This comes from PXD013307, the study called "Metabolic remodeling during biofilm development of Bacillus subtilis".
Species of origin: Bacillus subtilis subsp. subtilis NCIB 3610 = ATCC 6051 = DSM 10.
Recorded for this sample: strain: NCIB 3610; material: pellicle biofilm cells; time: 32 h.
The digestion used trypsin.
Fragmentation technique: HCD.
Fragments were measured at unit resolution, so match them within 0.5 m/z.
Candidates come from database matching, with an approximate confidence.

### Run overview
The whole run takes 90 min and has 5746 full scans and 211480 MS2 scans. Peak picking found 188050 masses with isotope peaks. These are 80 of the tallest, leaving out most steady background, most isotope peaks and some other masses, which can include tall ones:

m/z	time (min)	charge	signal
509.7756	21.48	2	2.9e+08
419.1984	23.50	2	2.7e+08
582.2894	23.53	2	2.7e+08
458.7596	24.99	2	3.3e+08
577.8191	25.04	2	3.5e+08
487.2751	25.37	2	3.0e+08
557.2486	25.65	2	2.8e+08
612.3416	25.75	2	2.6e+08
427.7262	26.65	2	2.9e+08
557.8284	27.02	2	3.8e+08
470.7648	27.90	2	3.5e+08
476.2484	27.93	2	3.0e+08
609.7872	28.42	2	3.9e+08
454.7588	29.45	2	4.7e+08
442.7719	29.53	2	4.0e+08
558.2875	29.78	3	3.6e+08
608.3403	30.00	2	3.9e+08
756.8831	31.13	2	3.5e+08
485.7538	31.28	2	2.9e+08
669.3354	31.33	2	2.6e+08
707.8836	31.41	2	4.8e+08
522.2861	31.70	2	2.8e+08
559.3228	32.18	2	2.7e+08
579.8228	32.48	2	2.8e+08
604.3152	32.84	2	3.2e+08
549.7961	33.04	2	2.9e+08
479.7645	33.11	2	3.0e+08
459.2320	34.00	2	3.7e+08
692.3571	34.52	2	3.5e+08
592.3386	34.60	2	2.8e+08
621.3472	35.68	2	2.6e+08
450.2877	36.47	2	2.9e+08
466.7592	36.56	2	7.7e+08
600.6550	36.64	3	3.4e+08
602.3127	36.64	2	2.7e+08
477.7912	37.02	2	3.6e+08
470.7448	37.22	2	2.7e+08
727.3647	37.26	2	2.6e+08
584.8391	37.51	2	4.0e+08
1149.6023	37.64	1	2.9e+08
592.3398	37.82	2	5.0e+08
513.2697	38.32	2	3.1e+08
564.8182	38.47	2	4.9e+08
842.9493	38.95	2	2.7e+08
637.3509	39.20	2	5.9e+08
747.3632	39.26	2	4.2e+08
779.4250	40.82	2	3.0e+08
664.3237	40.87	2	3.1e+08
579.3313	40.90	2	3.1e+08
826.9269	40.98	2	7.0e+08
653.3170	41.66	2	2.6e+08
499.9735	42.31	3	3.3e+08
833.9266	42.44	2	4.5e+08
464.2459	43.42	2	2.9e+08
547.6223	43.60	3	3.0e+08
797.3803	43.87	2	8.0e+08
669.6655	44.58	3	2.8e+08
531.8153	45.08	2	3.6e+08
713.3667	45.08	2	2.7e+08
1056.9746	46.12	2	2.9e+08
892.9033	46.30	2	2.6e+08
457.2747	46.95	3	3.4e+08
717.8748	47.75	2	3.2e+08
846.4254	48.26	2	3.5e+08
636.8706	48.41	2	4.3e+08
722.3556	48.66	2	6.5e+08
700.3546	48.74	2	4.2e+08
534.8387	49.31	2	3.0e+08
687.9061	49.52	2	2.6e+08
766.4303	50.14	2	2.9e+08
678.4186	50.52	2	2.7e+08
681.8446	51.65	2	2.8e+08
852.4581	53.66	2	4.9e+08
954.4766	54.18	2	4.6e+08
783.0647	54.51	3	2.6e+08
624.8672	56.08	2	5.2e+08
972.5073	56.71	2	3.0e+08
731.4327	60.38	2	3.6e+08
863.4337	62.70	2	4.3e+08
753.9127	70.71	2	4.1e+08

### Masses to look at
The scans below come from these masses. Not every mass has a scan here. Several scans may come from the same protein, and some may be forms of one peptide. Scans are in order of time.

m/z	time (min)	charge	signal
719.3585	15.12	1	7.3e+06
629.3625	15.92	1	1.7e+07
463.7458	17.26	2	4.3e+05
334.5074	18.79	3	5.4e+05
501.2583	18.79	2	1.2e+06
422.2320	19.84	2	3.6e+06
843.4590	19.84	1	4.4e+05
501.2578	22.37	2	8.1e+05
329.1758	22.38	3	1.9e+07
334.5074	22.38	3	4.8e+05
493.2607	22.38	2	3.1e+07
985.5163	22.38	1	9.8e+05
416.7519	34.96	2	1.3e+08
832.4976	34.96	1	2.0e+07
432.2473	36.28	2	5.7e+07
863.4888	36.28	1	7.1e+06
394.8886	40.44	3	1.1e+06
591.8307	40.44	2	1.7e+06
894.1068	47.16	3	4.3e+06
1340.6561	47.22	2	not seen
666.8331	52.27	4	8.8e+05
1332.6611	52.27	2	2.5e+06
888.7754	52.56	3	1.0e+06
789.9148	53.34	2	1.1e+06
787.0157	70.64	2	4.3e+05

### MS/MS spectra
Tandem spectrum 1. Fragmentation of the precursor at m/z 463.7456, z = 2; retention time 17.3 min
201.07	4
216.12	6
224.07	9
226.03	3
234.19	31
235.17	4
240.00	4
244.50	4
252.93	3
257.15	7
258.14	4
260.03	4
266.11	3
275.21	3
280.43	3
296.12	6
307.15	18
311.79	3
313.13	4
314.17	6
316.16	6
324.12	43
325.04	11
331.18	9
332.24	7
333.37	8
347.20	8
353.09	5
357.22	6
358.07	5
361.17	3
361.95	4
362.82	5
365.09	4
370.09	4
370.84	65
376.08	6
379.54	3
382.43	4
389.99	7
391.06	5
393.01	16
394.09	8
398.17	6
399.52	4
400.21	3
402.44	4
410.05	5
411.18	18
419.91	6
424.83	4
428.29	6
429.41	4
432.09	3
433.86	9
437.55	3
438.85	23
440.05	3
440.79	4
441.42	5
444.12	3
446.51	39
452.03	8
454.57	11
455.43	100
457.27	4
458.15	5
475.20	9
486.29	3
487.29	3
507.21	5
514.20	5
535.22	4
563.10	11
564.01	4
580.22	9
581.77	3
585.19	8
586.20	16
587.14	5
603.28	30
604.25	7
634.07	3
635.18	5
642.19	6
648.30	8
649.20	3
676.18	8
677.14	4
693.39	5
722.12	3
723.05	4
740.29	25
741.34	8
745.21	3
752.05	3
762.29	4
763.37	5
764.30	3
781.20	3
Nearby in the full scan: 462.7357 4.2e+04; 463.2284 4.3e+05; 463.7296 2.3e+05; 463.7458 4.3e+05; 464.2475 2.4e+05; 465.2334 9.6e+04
Best hit: WHQQISK
Probability correct: 99%
Not ruled out: -
Protein: Putative aliphatic sulfonates transport permease protein SsuC (ssuC, P40401)
Assignments: y2-H2O+ = 216.12, y2+ = 234.19, a2+ = 296.12, b2+ = 324.12, y3+ = 347.20, y6++ = 370.84, b3+ = 452.03, prec-H2O++ = 454.57, y4+ = 475.20, b4-NH3+ = 563.10, b4-NH3+ M+1 = 564.01, b4+ = 580.22, y5-H2O+ = 585.19, y5-NH3+ = 586.20, y5-NH3+ M+1 = 587.14, y5+ = 603.28, y5+ M+1 = 604.25, y6+ = 740.29, y6+ M+1 = 741.34, b6-H2O+ = 762.29

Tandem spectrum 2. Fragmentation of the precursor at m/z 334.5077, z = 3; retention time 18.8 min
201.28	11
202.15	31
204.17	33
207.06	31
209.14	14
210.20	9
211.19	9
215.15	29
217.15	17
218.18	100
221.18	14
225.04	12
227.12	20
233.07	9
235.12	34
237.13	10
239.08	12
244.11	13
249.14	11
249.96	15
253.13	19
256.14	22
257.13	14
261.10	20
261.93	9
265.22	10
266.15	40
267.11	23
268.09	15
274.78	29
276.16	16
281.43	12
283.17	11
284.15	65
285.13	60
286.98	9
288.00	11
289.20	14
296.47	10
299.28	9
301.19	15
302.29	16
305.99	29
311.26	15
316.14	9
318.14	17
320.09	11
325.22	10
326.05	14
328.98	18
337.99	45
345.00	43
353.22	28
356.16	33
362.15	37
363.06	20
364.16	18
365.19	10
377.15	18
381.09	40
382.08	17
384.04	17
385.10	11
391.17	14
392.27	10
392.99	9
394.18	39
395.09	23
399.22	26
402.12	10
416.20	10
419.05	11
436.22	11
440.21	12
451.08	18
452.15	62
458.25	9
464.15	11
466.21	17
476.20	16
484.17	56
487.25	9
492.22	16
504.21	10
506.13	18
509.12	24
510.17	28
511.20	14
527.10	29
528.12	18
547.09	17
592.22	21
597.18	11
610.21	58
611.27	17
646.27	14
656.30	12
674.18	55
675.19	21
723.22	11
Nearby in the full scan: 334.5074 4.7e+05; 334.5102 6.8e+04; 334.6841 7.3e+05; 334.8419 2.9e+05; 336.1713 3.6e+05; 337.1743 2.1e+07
Best hit: TLLM[Oxidation]QDHK
Probability correct: 99%
Not ruled out: -
Protein: Uncharacterized protein YfmG (yfmG, O34722)
Assignments: b2+ = 215.15, y2-H2O+ = 266.15, y2+ = 284.15, b5++ = 302.29, y5++ = 337.99, y6++ = 394.18, y3+ = 399.22, y5+ = 674.18, y5+ M+1 = 675.19

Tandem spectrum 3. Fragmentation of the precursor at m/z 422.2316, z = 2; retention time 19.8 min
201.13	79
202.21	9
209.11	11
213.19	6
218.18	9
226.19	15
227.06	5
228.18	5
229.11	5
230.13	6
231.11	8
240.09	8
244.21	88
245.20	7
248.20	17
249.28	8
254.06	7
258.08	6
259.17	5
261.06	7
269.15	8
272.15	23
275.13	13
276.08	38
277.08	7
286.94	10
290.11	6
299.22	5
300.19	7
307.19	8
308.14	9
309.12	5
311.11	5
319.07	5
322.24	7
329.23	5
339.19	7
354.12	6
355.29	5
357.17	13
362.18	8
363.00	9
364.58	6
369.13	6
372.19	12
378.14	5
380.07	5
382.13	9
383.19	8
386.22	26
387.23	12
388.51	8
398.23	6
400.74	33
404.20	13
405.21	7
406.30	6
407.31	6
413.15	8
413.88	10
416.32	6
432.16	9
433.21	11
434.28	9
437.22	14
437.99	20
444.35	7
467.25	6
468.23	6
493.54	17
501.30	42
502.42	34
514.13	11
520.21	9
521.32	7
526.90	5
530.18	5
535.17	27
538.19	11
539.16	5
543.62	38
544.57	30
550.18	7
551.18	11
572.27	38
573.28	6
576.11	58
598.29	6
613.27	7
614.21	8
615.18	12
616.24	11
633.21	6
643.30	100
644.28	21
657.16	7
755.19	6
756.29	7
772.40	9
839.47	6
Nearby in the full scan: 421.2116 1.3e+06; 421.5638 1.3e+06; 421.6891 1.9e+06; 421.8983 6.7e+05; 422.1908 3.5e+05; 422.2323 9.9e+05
Best hit: AEAAGSLPK
Probability correct: 99%
Not ruled out: -
Protein: Putative aliphatic sulfonates transport permease protein SsuC (ssuC, P40401)
Assignments: b2+ = 201.13, y2-H2O+ = 226.19, y2+ = 244.21, b3-H2O+ = 254.06, b3+ = 272.15, y3+ = 357.17, a5+ = 372.19, b5-H2O+ = 382.13, y4+ = 444.35, y5+ = 501.30, y6+ = 572.27, y6+ M+1 = 573.28, y7+ = 643.30, y7+ M+1 = 644.28, y8+ = 772.40

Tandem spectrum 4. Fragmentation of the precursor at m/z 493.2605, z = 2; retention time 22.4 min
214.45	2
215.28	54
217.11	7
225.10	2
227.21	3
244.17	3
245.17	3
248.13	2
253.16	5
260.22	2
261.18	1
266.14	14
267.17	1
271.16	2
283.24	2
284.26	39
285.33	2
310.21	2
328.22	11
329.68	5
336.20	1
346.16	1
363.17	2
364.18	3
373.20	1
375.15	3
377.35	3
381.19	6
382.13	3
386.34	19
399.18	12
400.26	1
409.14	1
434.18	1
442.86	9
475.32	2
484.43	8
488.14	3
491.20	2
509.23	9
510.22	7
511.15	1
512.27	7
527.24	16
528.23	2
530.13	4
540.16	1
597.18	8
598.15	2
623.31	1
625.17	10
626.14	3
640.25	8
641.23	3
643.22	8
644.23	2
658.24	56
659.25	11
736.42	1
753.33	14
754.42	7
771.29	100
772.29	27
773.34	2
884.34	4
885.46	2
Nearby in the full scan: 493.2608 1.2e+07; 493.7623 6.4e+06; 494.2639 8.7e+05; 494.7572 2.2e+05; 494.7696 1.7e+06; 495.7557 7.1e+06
Relative to scan 2, this peptide measures about 15.99 Da lighter. Recurring here: scan 2's b2+, y2+ and y3+. Shifted by that mass, divided by the ion's charge: that scan's y5+ to 658.24, y5++ to 329.68, y6++ to 386.34.
Best hit: TLLMQDHK
Probability correct: 99%
Not ruled out: -
Protein: Uncharacterized protein YfmG (yfmG, O34722)
Assignments: b2+ = 215.28, y2-H2O+ = 266.14, y2+ = 284.26, b3+ = 328.22, y5++ = 329.68, y3-H2O+ = 381.19, y6++ = 386.34, y3+ = 399.18, y3+ M+1 = 400.26, y7++ = 442.86, prec-H2O++ = 484.43, y4-H2O+ = 509.23, y4+ = 527.24, y4+ M+1 = 528.23, y5-H2O+ = 640.25, y5+ = 658.24, y5+ M+1 = 659.25, y6-H2O+ = 753.33, y6+ = 771.29, y6+ M+1 = 772.29

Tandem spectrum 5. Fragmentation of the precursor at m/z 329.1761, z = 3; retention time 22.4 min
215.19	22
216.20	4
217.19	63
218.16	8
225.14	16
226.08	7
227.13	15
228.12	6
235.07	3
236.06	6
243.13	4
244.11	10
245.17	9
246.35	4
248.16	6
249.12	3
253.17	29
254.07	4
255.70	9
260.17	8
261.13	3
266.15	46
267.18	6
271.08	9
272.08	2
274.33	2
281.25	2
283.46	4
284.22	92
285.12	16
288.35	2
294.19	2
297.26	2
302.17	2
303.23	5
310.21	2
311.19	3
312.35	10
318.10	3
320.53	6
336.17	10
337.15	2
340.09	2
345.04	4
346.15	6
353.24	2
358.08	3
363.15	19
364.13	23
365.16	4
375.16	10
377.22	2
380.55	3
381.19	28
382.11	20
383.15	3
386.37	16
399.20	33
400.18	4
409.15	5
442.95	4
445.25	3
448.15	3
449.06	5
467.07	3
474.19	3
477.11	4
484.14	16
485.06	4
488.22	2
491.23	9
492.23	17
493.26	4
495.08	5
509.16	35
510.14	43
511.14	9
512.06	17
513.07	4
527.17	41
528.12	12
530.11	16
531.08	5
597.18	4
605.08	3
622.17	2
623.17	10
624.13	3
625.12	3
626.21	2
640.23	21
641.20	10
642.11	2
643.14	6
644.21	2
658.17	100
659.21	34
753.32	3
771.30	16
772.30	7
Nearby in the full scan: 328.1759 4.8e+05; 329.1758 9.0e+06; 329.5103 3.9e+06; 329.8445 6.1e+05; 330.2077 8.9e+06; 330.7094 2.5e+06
Same neutral mass as scan 4, in a different charge state and at about the same time. The peaks in common include that scan's b2+, y2+, y3+, y4+, y5+, y6+ and y6++.
Best hit: TLLMQDHK
Probability correct: 99%
Not ruled out: -
Protein: Uncharacterized protein YfmG (yfmG, O34722)
Assignments: b2+ = 215.19, y2-H2O+ = 266.15, y2+ = 284.22, y3-H2O+ = 381.19, y6++ = 386.37, y3+ = 399.20, y3+ M+1 = 400.18, y4+ = 527.17, y4+ M+1 = 528.12, y5+ = 658.17, y5+ M+1 = 659.21, y6+ = 771.30, y6+ M+1 = 772.30

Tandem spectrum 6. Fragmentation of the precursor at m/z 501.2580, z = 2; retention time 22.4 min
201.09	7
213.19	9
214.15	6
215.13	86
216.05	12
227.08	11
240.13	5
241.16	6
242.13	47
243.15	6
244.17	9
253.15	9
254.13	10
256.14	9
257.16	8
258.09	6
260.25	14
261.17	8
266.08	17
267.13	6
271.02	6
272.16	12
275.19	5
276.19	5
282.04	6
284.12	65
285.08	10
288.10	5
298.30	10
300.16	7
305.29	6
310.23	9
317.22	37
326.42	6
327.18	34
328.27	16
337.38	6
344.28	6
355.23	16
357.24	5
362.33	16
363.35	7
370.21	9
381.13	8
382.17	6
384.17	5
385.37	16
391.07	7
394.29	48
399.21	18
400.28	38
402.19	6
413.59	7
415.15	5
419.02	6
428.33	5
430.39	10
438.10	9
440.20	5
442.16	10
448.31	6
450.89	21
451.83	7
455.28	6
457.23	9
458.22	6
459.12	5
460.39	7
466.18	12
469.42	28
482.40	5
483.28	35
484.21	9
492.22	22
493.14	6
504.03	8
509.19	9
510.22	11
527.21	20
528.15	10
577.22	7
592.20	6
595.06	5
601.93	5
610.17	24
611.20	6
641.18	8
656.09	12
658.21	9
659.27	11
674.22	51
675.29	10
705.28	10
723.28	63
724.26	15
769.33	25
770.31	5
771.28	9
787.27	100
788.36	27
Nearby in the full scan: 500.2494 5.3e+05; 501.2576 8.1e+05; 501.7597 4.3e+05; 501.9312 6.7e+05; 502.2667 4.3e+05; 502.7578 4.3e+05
Same neutral mass as scan 2, at another charge, but 4 min later. The peaks in common include scan 2's b2+, y2+, y3+, y5+ and y6++.
Best hit: TLLM[Oxidation]QDHK
Probability correct: 99%
Not ruled out: -
Protein: Uncharacterized protein YfmG (yfmG, O34722)
Assignments: b2+ = 215.13, y2-H2O+ = 266.08, y2+ = 284.12, a3+ = 300.16, b3-H2O+ = 310.23, y3-H2O+ = 381.13, y6++ = 394.29, y3+ = 399.21, y7++ = 450.89, b4-H2O+ = 457.23, prec-H2O++ = 492.22, y4-H2O+ = 509.19, y4-NH3+ = 510.22, y4+ = 527.21, y4+ M+1 = 528.15, y5+ = 674.22, y5+ M+1 = 675.29, y6-H2O+ = 769.33, y6+ = 787.27, y6+ M+1 = 788.36

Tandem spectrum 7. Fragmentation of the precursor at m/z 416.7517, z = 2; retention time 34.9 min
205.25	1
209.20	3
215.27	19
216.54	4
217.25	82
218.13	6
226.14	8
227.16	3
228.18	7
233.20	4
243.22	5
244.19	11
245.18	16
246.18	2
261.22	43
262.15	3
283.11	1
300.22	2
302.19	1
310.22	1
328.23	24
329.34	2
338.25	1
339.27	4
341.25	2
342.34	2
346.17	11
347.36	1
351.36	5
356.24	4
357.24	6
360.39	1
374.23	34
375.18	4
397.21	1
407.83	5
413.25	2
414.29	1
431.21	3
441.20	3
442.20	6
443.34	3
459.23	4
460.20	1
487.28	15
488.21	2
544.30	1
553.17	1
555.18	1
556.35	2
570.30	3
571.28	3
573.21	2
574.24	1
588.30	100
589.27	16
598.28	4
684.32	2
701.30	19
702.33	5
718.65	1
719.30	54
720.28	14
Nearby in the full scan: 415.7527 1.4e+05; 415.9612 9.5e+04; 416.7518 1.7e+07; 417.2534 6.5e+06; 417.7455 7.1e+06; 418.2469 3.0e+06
Best hit: IMTLLNK
Probability correct: 99%
Not ruled out: -
Protein: Uncharacterized protein YfmG (yfmG, O34722)
Assignments: a2+ = 217.25, y2-H2O+ = 243.22, y4++ or y2-NH3+ = 244.19, b2+ = 245.18, y2+ = 261.22, b3-H2O+ = 328.23, b3+ = 346.17, y3-H2O+ = 356.24, y3-NH3+ = 357.24, y3+ = 374.23, y3+ M+1 = 375.18, b4-H2O+ = 441.20, b4+ = 459.23, b4+ M+1 = 460.20, y4+ = 487.28, y4+ M+1 = 488.21, y5-H2O+ = 570.30, y5-NH3+ = 571.28, y5+ = 588.30, y5+ M+1 = 589.27, y6-H2O+ = 701.30, y6+ = 719.30, y6+ M+1 = 720.28

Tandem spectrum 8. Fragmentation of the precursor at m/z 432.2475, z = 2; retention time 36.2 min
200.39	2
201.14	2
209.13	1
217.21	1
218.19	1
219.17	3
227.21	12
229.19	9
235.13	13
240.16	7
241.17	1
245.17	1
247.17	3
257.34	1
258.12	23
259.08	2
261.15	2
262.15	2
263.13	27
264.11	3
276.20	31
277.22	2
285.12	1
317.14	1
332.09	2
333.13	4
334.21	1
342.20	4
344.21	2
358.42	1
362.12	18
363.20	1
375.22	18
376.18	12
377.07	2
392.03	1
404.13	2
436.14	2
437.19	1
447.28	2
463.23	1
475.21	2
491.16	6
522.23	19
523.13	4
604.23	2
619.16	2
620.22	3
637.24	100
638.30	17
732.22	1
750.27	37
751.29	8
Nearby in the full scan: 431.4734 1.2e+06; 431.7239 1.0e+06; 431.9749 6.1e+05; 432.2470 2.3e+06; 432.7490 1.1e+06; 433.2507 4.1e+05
Best hit: LIDFVEK
Probability correct: 99%
Not ruled out: -
Protein: Uncharacterized protein YfmG (yfmG, O34722)
Assignments: b2+ = 227.21, y2-H2O+ = 258.12, y2+ = 276.20, b3+ = 342.20, y3+ = 375.22, y4+ = 522.23, y4+ M+1 = 523.13, y5-H2O+ = 619.16, y5-NH3+ = 620.22, y5+ = 637.24, y5+ M+1 = 638.30, y6+ = 750.27, y6+ M+1 = 751.29

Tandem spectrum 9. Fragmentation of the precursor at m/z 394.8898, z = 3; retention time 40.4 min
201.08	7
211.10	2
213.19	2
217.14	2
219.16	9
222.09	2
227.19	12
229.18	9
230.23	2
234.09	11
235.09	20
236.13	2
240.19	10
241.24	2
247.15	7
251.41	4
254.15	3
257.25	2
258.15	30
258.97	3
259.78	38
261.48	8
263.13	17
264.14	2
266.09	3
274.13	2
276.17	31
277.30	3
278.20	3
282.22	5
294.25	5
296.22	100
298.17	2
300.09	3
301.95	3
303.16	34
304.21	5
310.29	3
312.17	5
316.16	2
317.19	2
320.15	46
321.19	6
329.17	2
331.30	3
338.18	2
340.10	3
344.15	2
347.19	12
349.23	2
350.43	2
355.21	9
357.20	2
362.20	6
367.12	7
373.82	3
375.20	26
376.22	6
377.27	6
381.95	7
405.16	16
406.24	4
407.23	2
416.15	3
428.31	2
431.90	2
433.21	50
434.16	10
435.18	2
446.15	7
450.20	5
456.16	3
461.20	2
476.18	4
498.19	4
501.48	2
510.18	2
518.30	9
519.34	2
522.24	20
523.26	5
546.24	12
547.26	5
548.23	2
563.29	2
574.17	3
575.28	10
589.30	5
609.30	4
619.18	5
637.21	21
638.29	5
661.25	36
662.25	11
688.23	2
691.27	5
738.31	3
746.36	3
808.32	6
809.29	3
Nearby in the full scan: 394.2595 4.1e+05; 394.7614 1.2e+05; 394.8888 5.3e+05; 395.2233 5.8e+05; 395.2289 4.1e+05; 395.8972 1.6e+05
Against scan 8, the neutral mass is about 319.17 Da heavier. The peaks in common include scan 8's y2+, y3+, y4+ and y5+. Moved by the same mass: scan 8's b2+ to 546.24 (b4+ here), b3+ to 661.25 (b5+ here).
Best hit: YRLIDFVEK
Probability correct: 99%
Not ruled out: -
Protein: Uncharacterized protein YfmG (yfmG, O34722)
Assignments: y2-H2O+ = 258.15, y2+ = 276.17, b2+ = 320.15, y3+ = 375.20, y3+ M+1 = 376.22, b6++ or a3+ = 405.16, b3+ = 433.21, b3+ M+1 = 434.16, y4+ = 522.24, y4+ M+1 = 523.26, b4+ = 546.24, b4+ M+1 = 547.26, y5+ = 637.21, y5+ M+1 = 638.29, b5+ = 661.25, b5+ M+1 = 662.25, b6+ = 808.32, b6+ M+1 = 809.29

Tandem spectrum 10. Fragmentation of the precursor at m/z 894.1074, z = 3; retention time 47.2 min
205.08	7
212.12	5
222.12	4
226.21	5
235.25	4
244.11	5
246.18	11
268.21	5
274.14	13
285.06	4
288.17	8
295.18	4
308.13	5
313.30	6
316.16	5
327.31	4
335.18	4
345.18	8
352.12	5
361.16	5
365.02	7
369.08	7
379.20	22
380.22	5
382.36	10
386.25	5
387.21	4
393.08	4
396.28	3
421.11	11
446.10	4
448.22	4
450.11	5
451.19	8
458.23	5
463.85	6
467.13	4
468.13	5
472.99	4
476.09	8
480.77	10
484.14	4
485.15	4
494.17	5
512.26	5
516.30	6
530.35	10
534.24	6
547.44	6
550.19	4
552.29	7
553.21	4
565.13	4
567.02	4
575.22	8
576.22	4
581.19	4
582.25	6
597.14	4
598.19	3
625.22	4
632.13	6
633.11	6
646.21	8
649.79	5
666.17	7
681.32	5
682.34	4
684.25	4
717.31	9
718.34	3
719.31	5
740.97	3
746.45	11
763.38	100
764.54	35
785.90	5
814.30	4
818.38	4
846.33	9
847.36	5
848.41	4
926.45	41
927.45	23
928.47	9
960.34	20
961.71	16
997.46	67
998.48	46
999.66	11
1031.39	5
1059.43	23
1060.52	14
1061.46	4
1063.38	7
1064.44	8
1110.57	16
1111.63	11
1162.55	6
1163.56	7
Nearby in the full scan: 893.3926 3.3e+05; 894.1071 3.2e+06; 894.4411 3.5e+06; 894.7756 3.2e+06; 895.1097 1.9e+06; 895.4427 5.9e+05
Best hit: IQHPVAAENVFGM[Oxidation]C[Carbamidomethyl]IAYPNTYIR
Probability correct: 99%
Not ruled out: -
Protein: Uncharacterized protein YfmG (yfmG, O34722)
Assignments: y2+ = 288.17, b3-H2O+ = 361.16, b3+ = 379.20, b3+ M+1 = 380.22, y6++ = 382.36, y3+ = 451.19, b9++ = 480.77, b10++ = 530.35, y4-H2O+ = 534.24, y4+ = 552.29, b5+ = 575.22, b5+ M+1 = 576.22, b6+ = 646.21, b7+ = 717.31, b7+ M+1 = 718.34, y6+ = 763.38, y6+ M+1 = 764.54, b8+ = 846.33, b8+ M+1 = 847.36, y7+ = 926.45, y7+ M+1 = 927.45, b9+ = 960.34, y8+ = 997.46, y8+ M+1 = 998.48, b10+ = 1059.43, b10+ M+1 = 1060.52, y9+ = 1110.57, y9+ M+1 = 1111.63

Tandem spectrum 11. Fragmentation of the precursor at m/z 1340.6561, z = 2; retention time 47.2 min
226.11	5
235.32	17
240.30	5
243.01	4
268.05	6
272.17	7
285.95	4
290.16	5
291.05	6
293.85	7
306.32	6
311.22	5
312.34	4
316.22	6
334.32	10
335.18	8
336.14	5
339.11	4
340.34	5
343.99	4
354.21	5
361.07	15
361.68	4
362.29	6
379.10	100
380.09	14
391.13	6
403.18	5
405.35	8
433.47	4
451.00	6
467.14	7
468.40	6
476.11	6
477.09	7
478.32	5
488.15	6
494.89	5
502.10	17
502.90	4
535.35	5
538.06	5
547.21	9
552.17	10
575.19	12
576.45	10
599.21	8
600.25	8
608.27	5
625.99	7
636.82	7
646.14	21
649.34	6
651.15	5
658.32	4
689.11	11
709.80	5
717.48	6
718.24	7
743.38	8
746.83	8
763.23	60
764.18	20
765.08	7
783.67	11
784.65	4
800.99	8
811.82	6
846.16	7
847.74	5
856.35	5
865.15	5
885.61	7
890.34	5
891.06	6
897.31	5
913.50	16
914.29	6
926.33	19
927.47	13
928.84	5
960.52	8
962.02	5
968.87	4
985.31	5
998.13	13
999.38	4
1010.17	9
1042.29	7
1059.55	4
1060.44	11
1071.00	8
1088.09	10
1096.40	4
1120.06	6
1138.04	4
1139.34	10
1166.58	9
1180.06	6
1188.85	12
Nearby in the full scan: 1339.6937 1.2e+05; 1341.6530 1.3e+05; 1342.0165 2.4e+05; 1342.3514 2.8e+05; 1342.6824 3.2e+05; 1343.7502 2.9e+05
Same neutral mass as scan 10, at another charge and at about the same time. Shared peaks include that scan's b3+, b5+, b6+, b10+, y4+, y6+ and y7+.
Best hit: IQHPVAAENVFGM[Oxidation]C[Carbamidomethyl]IAYPNTYIR
Probability correct: 99%
Not ruled out: -
Protein: Uncharacterized protein YfmG (yfmG, O34722)
Assignments: b3-H2O+ = 361.07, b3+ = 379.10, b3+ M+1 = 380.09, b4+ = 476.11, a5+ = 547.21, y4+ = 552.17, b5+ = 575.19, b6+ = 646.14, y6+ = 763.23, y6+ M+1 = 764.18, y7+ = 926.33, y7+ M+1 = 927.47, b10+ = 1059.55

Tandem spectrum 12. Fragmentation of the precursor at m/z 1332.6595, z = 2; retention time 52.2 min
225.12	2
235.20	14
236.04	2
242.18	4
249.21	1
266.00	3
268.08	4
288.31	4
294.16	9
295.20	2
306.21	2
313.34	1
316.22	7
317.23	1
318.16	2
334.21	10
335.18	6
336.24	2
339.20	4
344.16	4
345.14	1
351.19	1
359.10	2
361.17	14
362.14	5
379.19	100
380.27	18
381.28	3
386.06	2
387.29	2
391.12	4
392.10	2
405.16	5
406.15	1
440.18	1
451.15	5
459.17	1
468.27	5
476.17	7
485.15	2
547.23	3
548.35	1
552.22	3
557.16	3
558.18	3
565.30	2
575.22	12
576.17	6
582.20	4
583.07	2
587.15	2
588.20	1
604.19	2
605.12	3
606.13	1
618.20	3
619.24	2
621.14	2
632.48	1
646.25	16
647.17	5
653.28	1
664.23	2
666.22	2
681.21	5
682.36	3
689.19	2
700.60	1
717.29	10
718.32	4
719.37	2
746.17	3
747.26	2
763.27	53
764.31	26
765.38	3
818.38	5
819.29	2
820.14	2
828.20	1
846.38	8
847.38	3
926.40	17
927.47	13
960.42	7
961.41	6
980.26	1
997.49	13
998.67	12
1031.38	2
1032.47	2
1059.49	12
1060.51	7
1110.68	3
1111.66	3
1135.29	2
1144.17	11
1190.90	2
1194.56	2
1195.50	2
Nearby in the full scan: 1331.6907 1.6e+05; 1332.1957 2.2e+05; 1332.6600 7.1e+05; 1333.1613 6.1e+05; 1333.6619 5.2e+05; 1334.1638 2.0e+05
Against scan 11, the neutral mass is about 15.99 Da lighter. The peaks in common include scan 11's b3+, b4+, b5+, b6+, b10+, y4+, y6+ and y7+.
Best hit: IQHPVAAENVFGMC[Carbamidomethyl]IAYPNTYIR
Probability correct: 99%
Not ruled out: -
Protein: Uncharacterized protein YfmG (yfmG, O34722)
Assignments: b2-NH3+ = 225.12, b2+ = 242.18, b3-H2O+ = 361.17, b3+ = 379.19, b3+ M+1 = 380.27, y3+ = 451.15, b4+ = 476.17, a5+ = 547.23, y4+ = 552.22, b5-H2O+ = 557.16, b5+ = 575.22, b5+ M+1 = 576.17, b6+ = 646.25, b6+ M+1 = 647.17, b7+ = 717.29, b7+ M+1 = 718.32, y6+ = 763.27, y6+ M+1 = 764.31, a8+ = 818.38, b8+ = 846.38, b8+ M+1 = 847.38, y7+ = 926.40, b9+ = 960.42, y8+ = 997.49, b10+ = 1059.49, b10+ M+1 = 1060.51

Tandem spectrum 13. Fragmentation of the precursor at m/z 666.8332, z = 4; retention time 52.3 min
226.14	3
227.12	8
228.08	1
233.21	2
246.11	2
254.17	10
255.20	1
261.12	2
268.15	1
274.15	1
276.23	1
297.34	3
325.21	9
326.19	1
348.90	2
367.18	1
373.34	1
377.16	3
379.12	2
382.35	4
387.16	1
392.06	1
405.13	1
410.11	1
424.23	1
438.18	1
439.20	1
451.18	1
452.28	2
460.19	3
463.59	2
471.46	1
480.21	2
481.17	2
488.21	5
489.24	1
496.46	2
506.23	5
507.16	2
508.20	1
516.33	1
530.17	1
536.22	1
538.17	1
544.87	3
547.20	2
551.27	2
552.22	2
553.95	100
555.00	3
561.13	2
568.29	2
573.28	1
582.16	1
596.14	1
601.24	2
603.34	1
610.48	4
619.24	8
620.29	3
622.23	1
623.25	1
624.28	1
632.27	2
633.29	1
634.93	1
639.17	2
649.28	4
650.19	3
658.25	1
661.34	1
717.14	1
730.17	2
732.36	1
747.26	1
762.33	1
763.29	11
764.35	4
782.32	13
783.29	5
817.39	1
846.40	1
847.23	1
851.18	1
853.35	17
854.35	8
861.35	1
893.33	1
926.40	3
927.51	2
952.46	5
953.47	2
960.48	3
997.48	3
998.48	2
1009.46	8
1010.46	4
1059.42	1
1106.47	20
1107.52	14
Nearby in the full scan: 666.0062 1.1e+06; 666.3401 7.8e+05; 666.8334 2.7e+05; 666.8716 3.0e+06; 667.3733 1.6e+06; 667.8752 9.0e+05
Same neutral mass as scan 12, in a different charge state and at about the same time. The peaks in common include that scan's b9+, y6+, y7+ and y8+.
Best hit: IQHPVAAENVFGMC[Carbamidomethyl]IAYPNTYIR
Probability correct: 99%
Not ruled out: -
Protein: Uncharacterized protein YfmG (yfmG, O34722)
Assignments: y3++ = 226.14, y6++ = 382.35, y5-NH3+ = 649.28, y6+ = 763.29, y6+ M+1 = 764.35, y14++ = 853.35, y7+ = 926.40, b9+ = 960.48, y8+ = 997.48, y8+ M+1 = 998.48

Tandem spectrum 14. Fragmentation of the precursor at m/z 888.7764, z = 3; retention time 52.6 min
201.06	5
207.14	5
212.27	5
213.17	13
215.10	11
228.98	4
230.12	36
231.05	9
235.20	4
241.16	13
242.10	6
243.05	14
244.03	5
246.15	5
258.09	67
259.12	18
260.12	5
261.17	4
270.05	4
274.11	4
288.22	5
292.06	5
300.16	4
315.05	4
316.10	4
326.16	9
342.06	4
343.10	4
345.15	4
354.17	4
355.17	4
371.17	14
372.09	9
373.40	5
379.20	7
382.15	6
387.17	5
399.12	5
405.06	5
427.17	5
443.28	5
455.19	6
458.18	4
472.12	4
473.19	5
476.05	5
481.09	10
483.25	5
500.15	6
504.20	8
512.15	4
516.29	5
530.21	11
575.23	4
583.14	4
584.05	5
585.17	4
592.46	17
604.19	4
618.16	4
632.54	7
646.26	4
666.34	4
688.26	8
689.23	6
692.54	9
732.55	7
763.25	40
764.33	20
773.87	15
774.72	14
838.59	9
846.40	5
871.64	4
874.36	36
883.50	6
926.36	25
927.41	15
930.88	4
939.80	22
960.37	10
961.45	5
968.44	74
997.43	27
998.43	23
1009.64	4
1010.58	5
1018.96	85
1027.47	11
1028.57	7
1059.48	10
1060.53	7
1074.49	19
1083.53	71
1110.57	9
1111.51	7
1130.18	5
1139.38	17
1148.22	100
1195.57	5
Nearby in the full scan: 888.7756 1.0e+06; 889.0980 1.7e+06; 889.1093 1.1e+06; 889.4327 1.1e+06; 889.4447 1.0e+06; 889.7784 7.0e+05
Same neutral mass as scan 12, at another charge and at about the same time. The peaks in common include scan 12's b5+, b6+, b8+, b9+, b10+, y6+, y7+ and y8+.
Best hit: IQHPVAAENVFGMC[Carbamidomethyl]IAYPNTYIR
Probability correct: 99%
Not ruled out: -
Protein: Uncharacterized protein YfmG (yfmG, O34722)
Assignments: b3+ = 379.20, b4-H2O+ = 458.18, b4+ = 476.05, b10++ = 530.21, b5+ = 575.23, b6+ = 646.26, y5+ = 666.34, y6+ = 763.25, y6+ M+1 = 764.33, b8+ = 846.40, y7+ = 926.36, y7+ M+1 = 927.41, b9+ = 960.37, b9+ M+1 = 961.45, y8+ = 997.43, b10+ = 1059.48, b10+ M+1 = 1060.53, y9+ = 1110.57, y9+ M+1 = 1111.51

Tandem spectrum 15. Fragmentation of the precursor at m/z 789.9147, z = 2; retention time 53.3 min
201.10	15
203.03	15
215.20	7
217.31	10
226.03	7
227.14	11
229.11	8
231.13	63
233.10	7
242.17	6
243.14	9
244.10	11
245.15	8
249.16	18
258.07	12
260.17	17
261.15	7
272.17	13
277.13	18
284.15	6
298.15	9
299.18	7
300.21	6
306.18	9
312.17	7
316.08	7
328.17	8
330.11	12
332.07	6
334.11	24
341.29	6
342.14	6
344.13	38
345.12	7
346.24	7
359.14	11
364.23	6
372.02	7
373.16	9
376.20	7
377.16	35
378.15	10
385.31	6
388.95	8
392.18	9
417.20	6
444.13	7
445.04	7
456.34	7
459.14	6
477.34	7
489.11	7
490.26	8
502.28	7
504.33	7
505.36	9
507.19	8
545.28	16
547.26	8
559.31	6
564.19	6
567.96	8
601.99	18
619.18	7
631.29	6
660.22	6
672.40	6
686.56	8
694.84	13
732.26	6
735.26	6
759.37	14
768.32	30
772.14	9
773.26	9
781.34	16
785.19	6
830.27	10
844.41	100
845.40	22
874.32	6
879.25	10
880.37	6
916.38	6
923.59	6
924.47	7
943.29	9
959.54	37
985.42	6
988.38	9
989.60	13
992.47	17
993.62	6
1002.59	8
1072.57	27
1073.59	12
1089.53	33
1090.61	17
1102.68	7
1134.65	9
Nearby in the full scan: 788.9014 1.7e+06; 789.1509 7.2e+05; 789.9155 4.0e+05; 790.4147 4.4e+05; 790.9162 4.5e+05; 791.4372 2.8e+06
Best hit: TELYLDPSLQMLR
Probability correct: 99%
Not ruled out: -
Protein: Putative aliphatic sulfonates transport permease protein SsuC (ssuC, P40401)
Assignments: a2+ = 203.03, b2+ = 231.13, a3+ = 316.08, b3+ = 344.13, b4+ = 507.19, y4+ = 547.26, b6+ = 735.26, y7+ = 844.41, y7+ M+1 = 845.40, y8+ = 959.54, y9+ = 1072.57, y9+ M+1 = 1073.59

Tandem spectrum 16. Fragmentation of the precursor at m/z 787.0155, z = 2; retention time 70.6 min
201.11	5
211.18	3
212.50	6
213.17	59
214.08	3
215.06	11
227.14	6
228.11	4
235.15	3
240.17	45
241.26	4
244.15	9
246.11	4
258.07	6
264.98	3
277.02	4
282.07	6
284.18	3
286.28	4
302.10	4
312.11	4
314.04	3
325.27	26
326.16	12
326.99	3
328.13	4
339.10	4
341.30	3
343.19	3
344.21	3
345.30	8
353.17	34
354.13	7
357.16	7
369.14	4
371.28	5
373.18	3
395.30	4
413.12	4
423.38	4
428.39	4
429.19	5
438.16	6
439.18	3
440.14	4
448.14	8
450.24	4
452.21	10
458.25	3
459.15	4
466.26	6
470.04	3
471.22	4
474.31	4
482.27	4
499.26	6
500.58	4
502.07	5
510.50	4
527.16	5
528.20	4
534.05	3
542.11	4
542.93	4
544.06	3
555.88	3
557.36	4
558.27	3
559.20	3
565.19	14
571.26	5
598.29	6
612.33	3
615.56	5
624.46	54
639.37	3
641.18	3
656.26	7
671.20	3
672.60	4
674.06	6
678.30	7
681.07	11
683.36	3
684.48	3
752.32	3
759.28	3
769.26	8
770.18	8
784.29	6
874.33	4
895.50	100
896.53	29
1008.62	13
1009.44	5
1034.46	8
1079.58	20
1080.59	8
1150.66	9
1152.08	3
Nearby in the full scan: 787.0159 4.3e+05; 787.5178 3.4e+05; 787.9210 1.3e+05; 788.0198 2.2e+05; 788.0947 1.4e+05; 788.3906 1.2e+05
Best hit: VILPAALPNILLGIR
Probability correct: 99%
Not ruled out: -
Protein: Putative aliphatic sulfonates transport permease protein SsuC (ssuC, P40401)
Assignments: b2+ = 213.17, b3+ = 326.16, y3-NH3+ = 328.13, y3+ = 345.30, a4+ = 395.30, y4+ = 458.25, a5+ = 466.26, b6+ = 565.19, y5+ = 571.26, y12++ = 624.46, b7+ = 678.30, y13++ = 681.07, y8+ = 895.50, y8+ M+1 = 896.53, y9+ = 1008.62, y9+ M+1 = 1009.44, y10+ = 1079.58, y10+ M+1 = 1080.59, y11+ = 1150.66

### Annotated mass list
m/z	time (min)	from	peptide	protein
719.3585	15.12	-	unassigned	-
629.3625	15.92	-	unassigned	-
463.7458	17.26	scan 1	WHQQISK	ssuC
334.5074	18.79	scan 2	TLLM[Oxidation]QDHK	yfmG
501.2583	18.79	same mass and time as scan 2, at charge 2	TLLM[Oxidation]QDHK	yfmG
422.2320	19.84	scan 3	AEAAGSLPK	ssuC
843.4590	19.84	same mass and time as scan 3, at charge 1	AEAAGSLPK	ssuC
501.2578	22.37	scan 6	TLLM[Oxidation]QDHK	yfmG
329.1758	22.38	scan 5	TLLMQDHK	yfmG
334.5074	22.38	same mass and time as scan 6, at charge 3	TLLM[Oxidation]QDHK	yfmG
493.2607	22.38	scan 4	TLLMQDHK	yfmG
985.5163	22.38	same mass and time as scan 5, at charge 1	TLLMQDHK	yfmG
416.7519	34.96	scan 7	IMTLLNK	yfmG
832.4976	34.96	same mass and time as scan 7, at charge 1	IMTLLNK	yfmG
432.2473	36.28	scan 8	LIDFVEK	yfmG
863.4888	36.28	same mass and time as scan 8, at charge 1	LIDFVEK	yfmG
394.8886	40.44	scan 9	YRLIDFVEK	yfmG
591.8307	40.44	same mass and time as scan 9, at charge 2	YRLIDFVEK	yfmG
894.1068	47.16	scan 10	IQHPVAAENVFGM[Oxidation]C[Carbamidomethyl]IAYPNTYIR	yfmG
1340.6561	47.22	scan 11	IQHPVAAENVFGM[Oxidation]C[Carbamidomethyl]IAYPNTYIR	yfmG
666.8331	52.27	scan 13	IQHPVAAENVFGMC[Carbamidomethyl]IAYPNTYIR	yfmG
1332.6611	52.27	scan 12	IQHPVAAENVFGMC[Carbamidomethyl]IAYPNTYIR	yfmG
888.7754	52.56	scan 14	IQHPVAAENVFGMC[Carbamidomethyl]IAYPNTYIR	yfmG
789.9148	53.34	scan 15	TELYLDPSLQMLR	ssuC
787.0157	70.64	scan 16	VILPAALPNILLGIR	ssuC

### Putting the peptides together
- Scans 1, 3, 15 and 16: 4 peptides of Putative aliphatic sulfonates transport permease protein SsuC (ssuC, P40401). These scans cover residues 4-12, 111-123 and 183-204 of its 276 residues.
- Scans 2, 4, 5, 6, 7, 8, 9, 10, 11, 12, 13 and 14: 5 peptides of Uncharacterized protein YfmG (yfmG, O34722). These scans cover residues 2-9 and 45-83 of its 487 residues.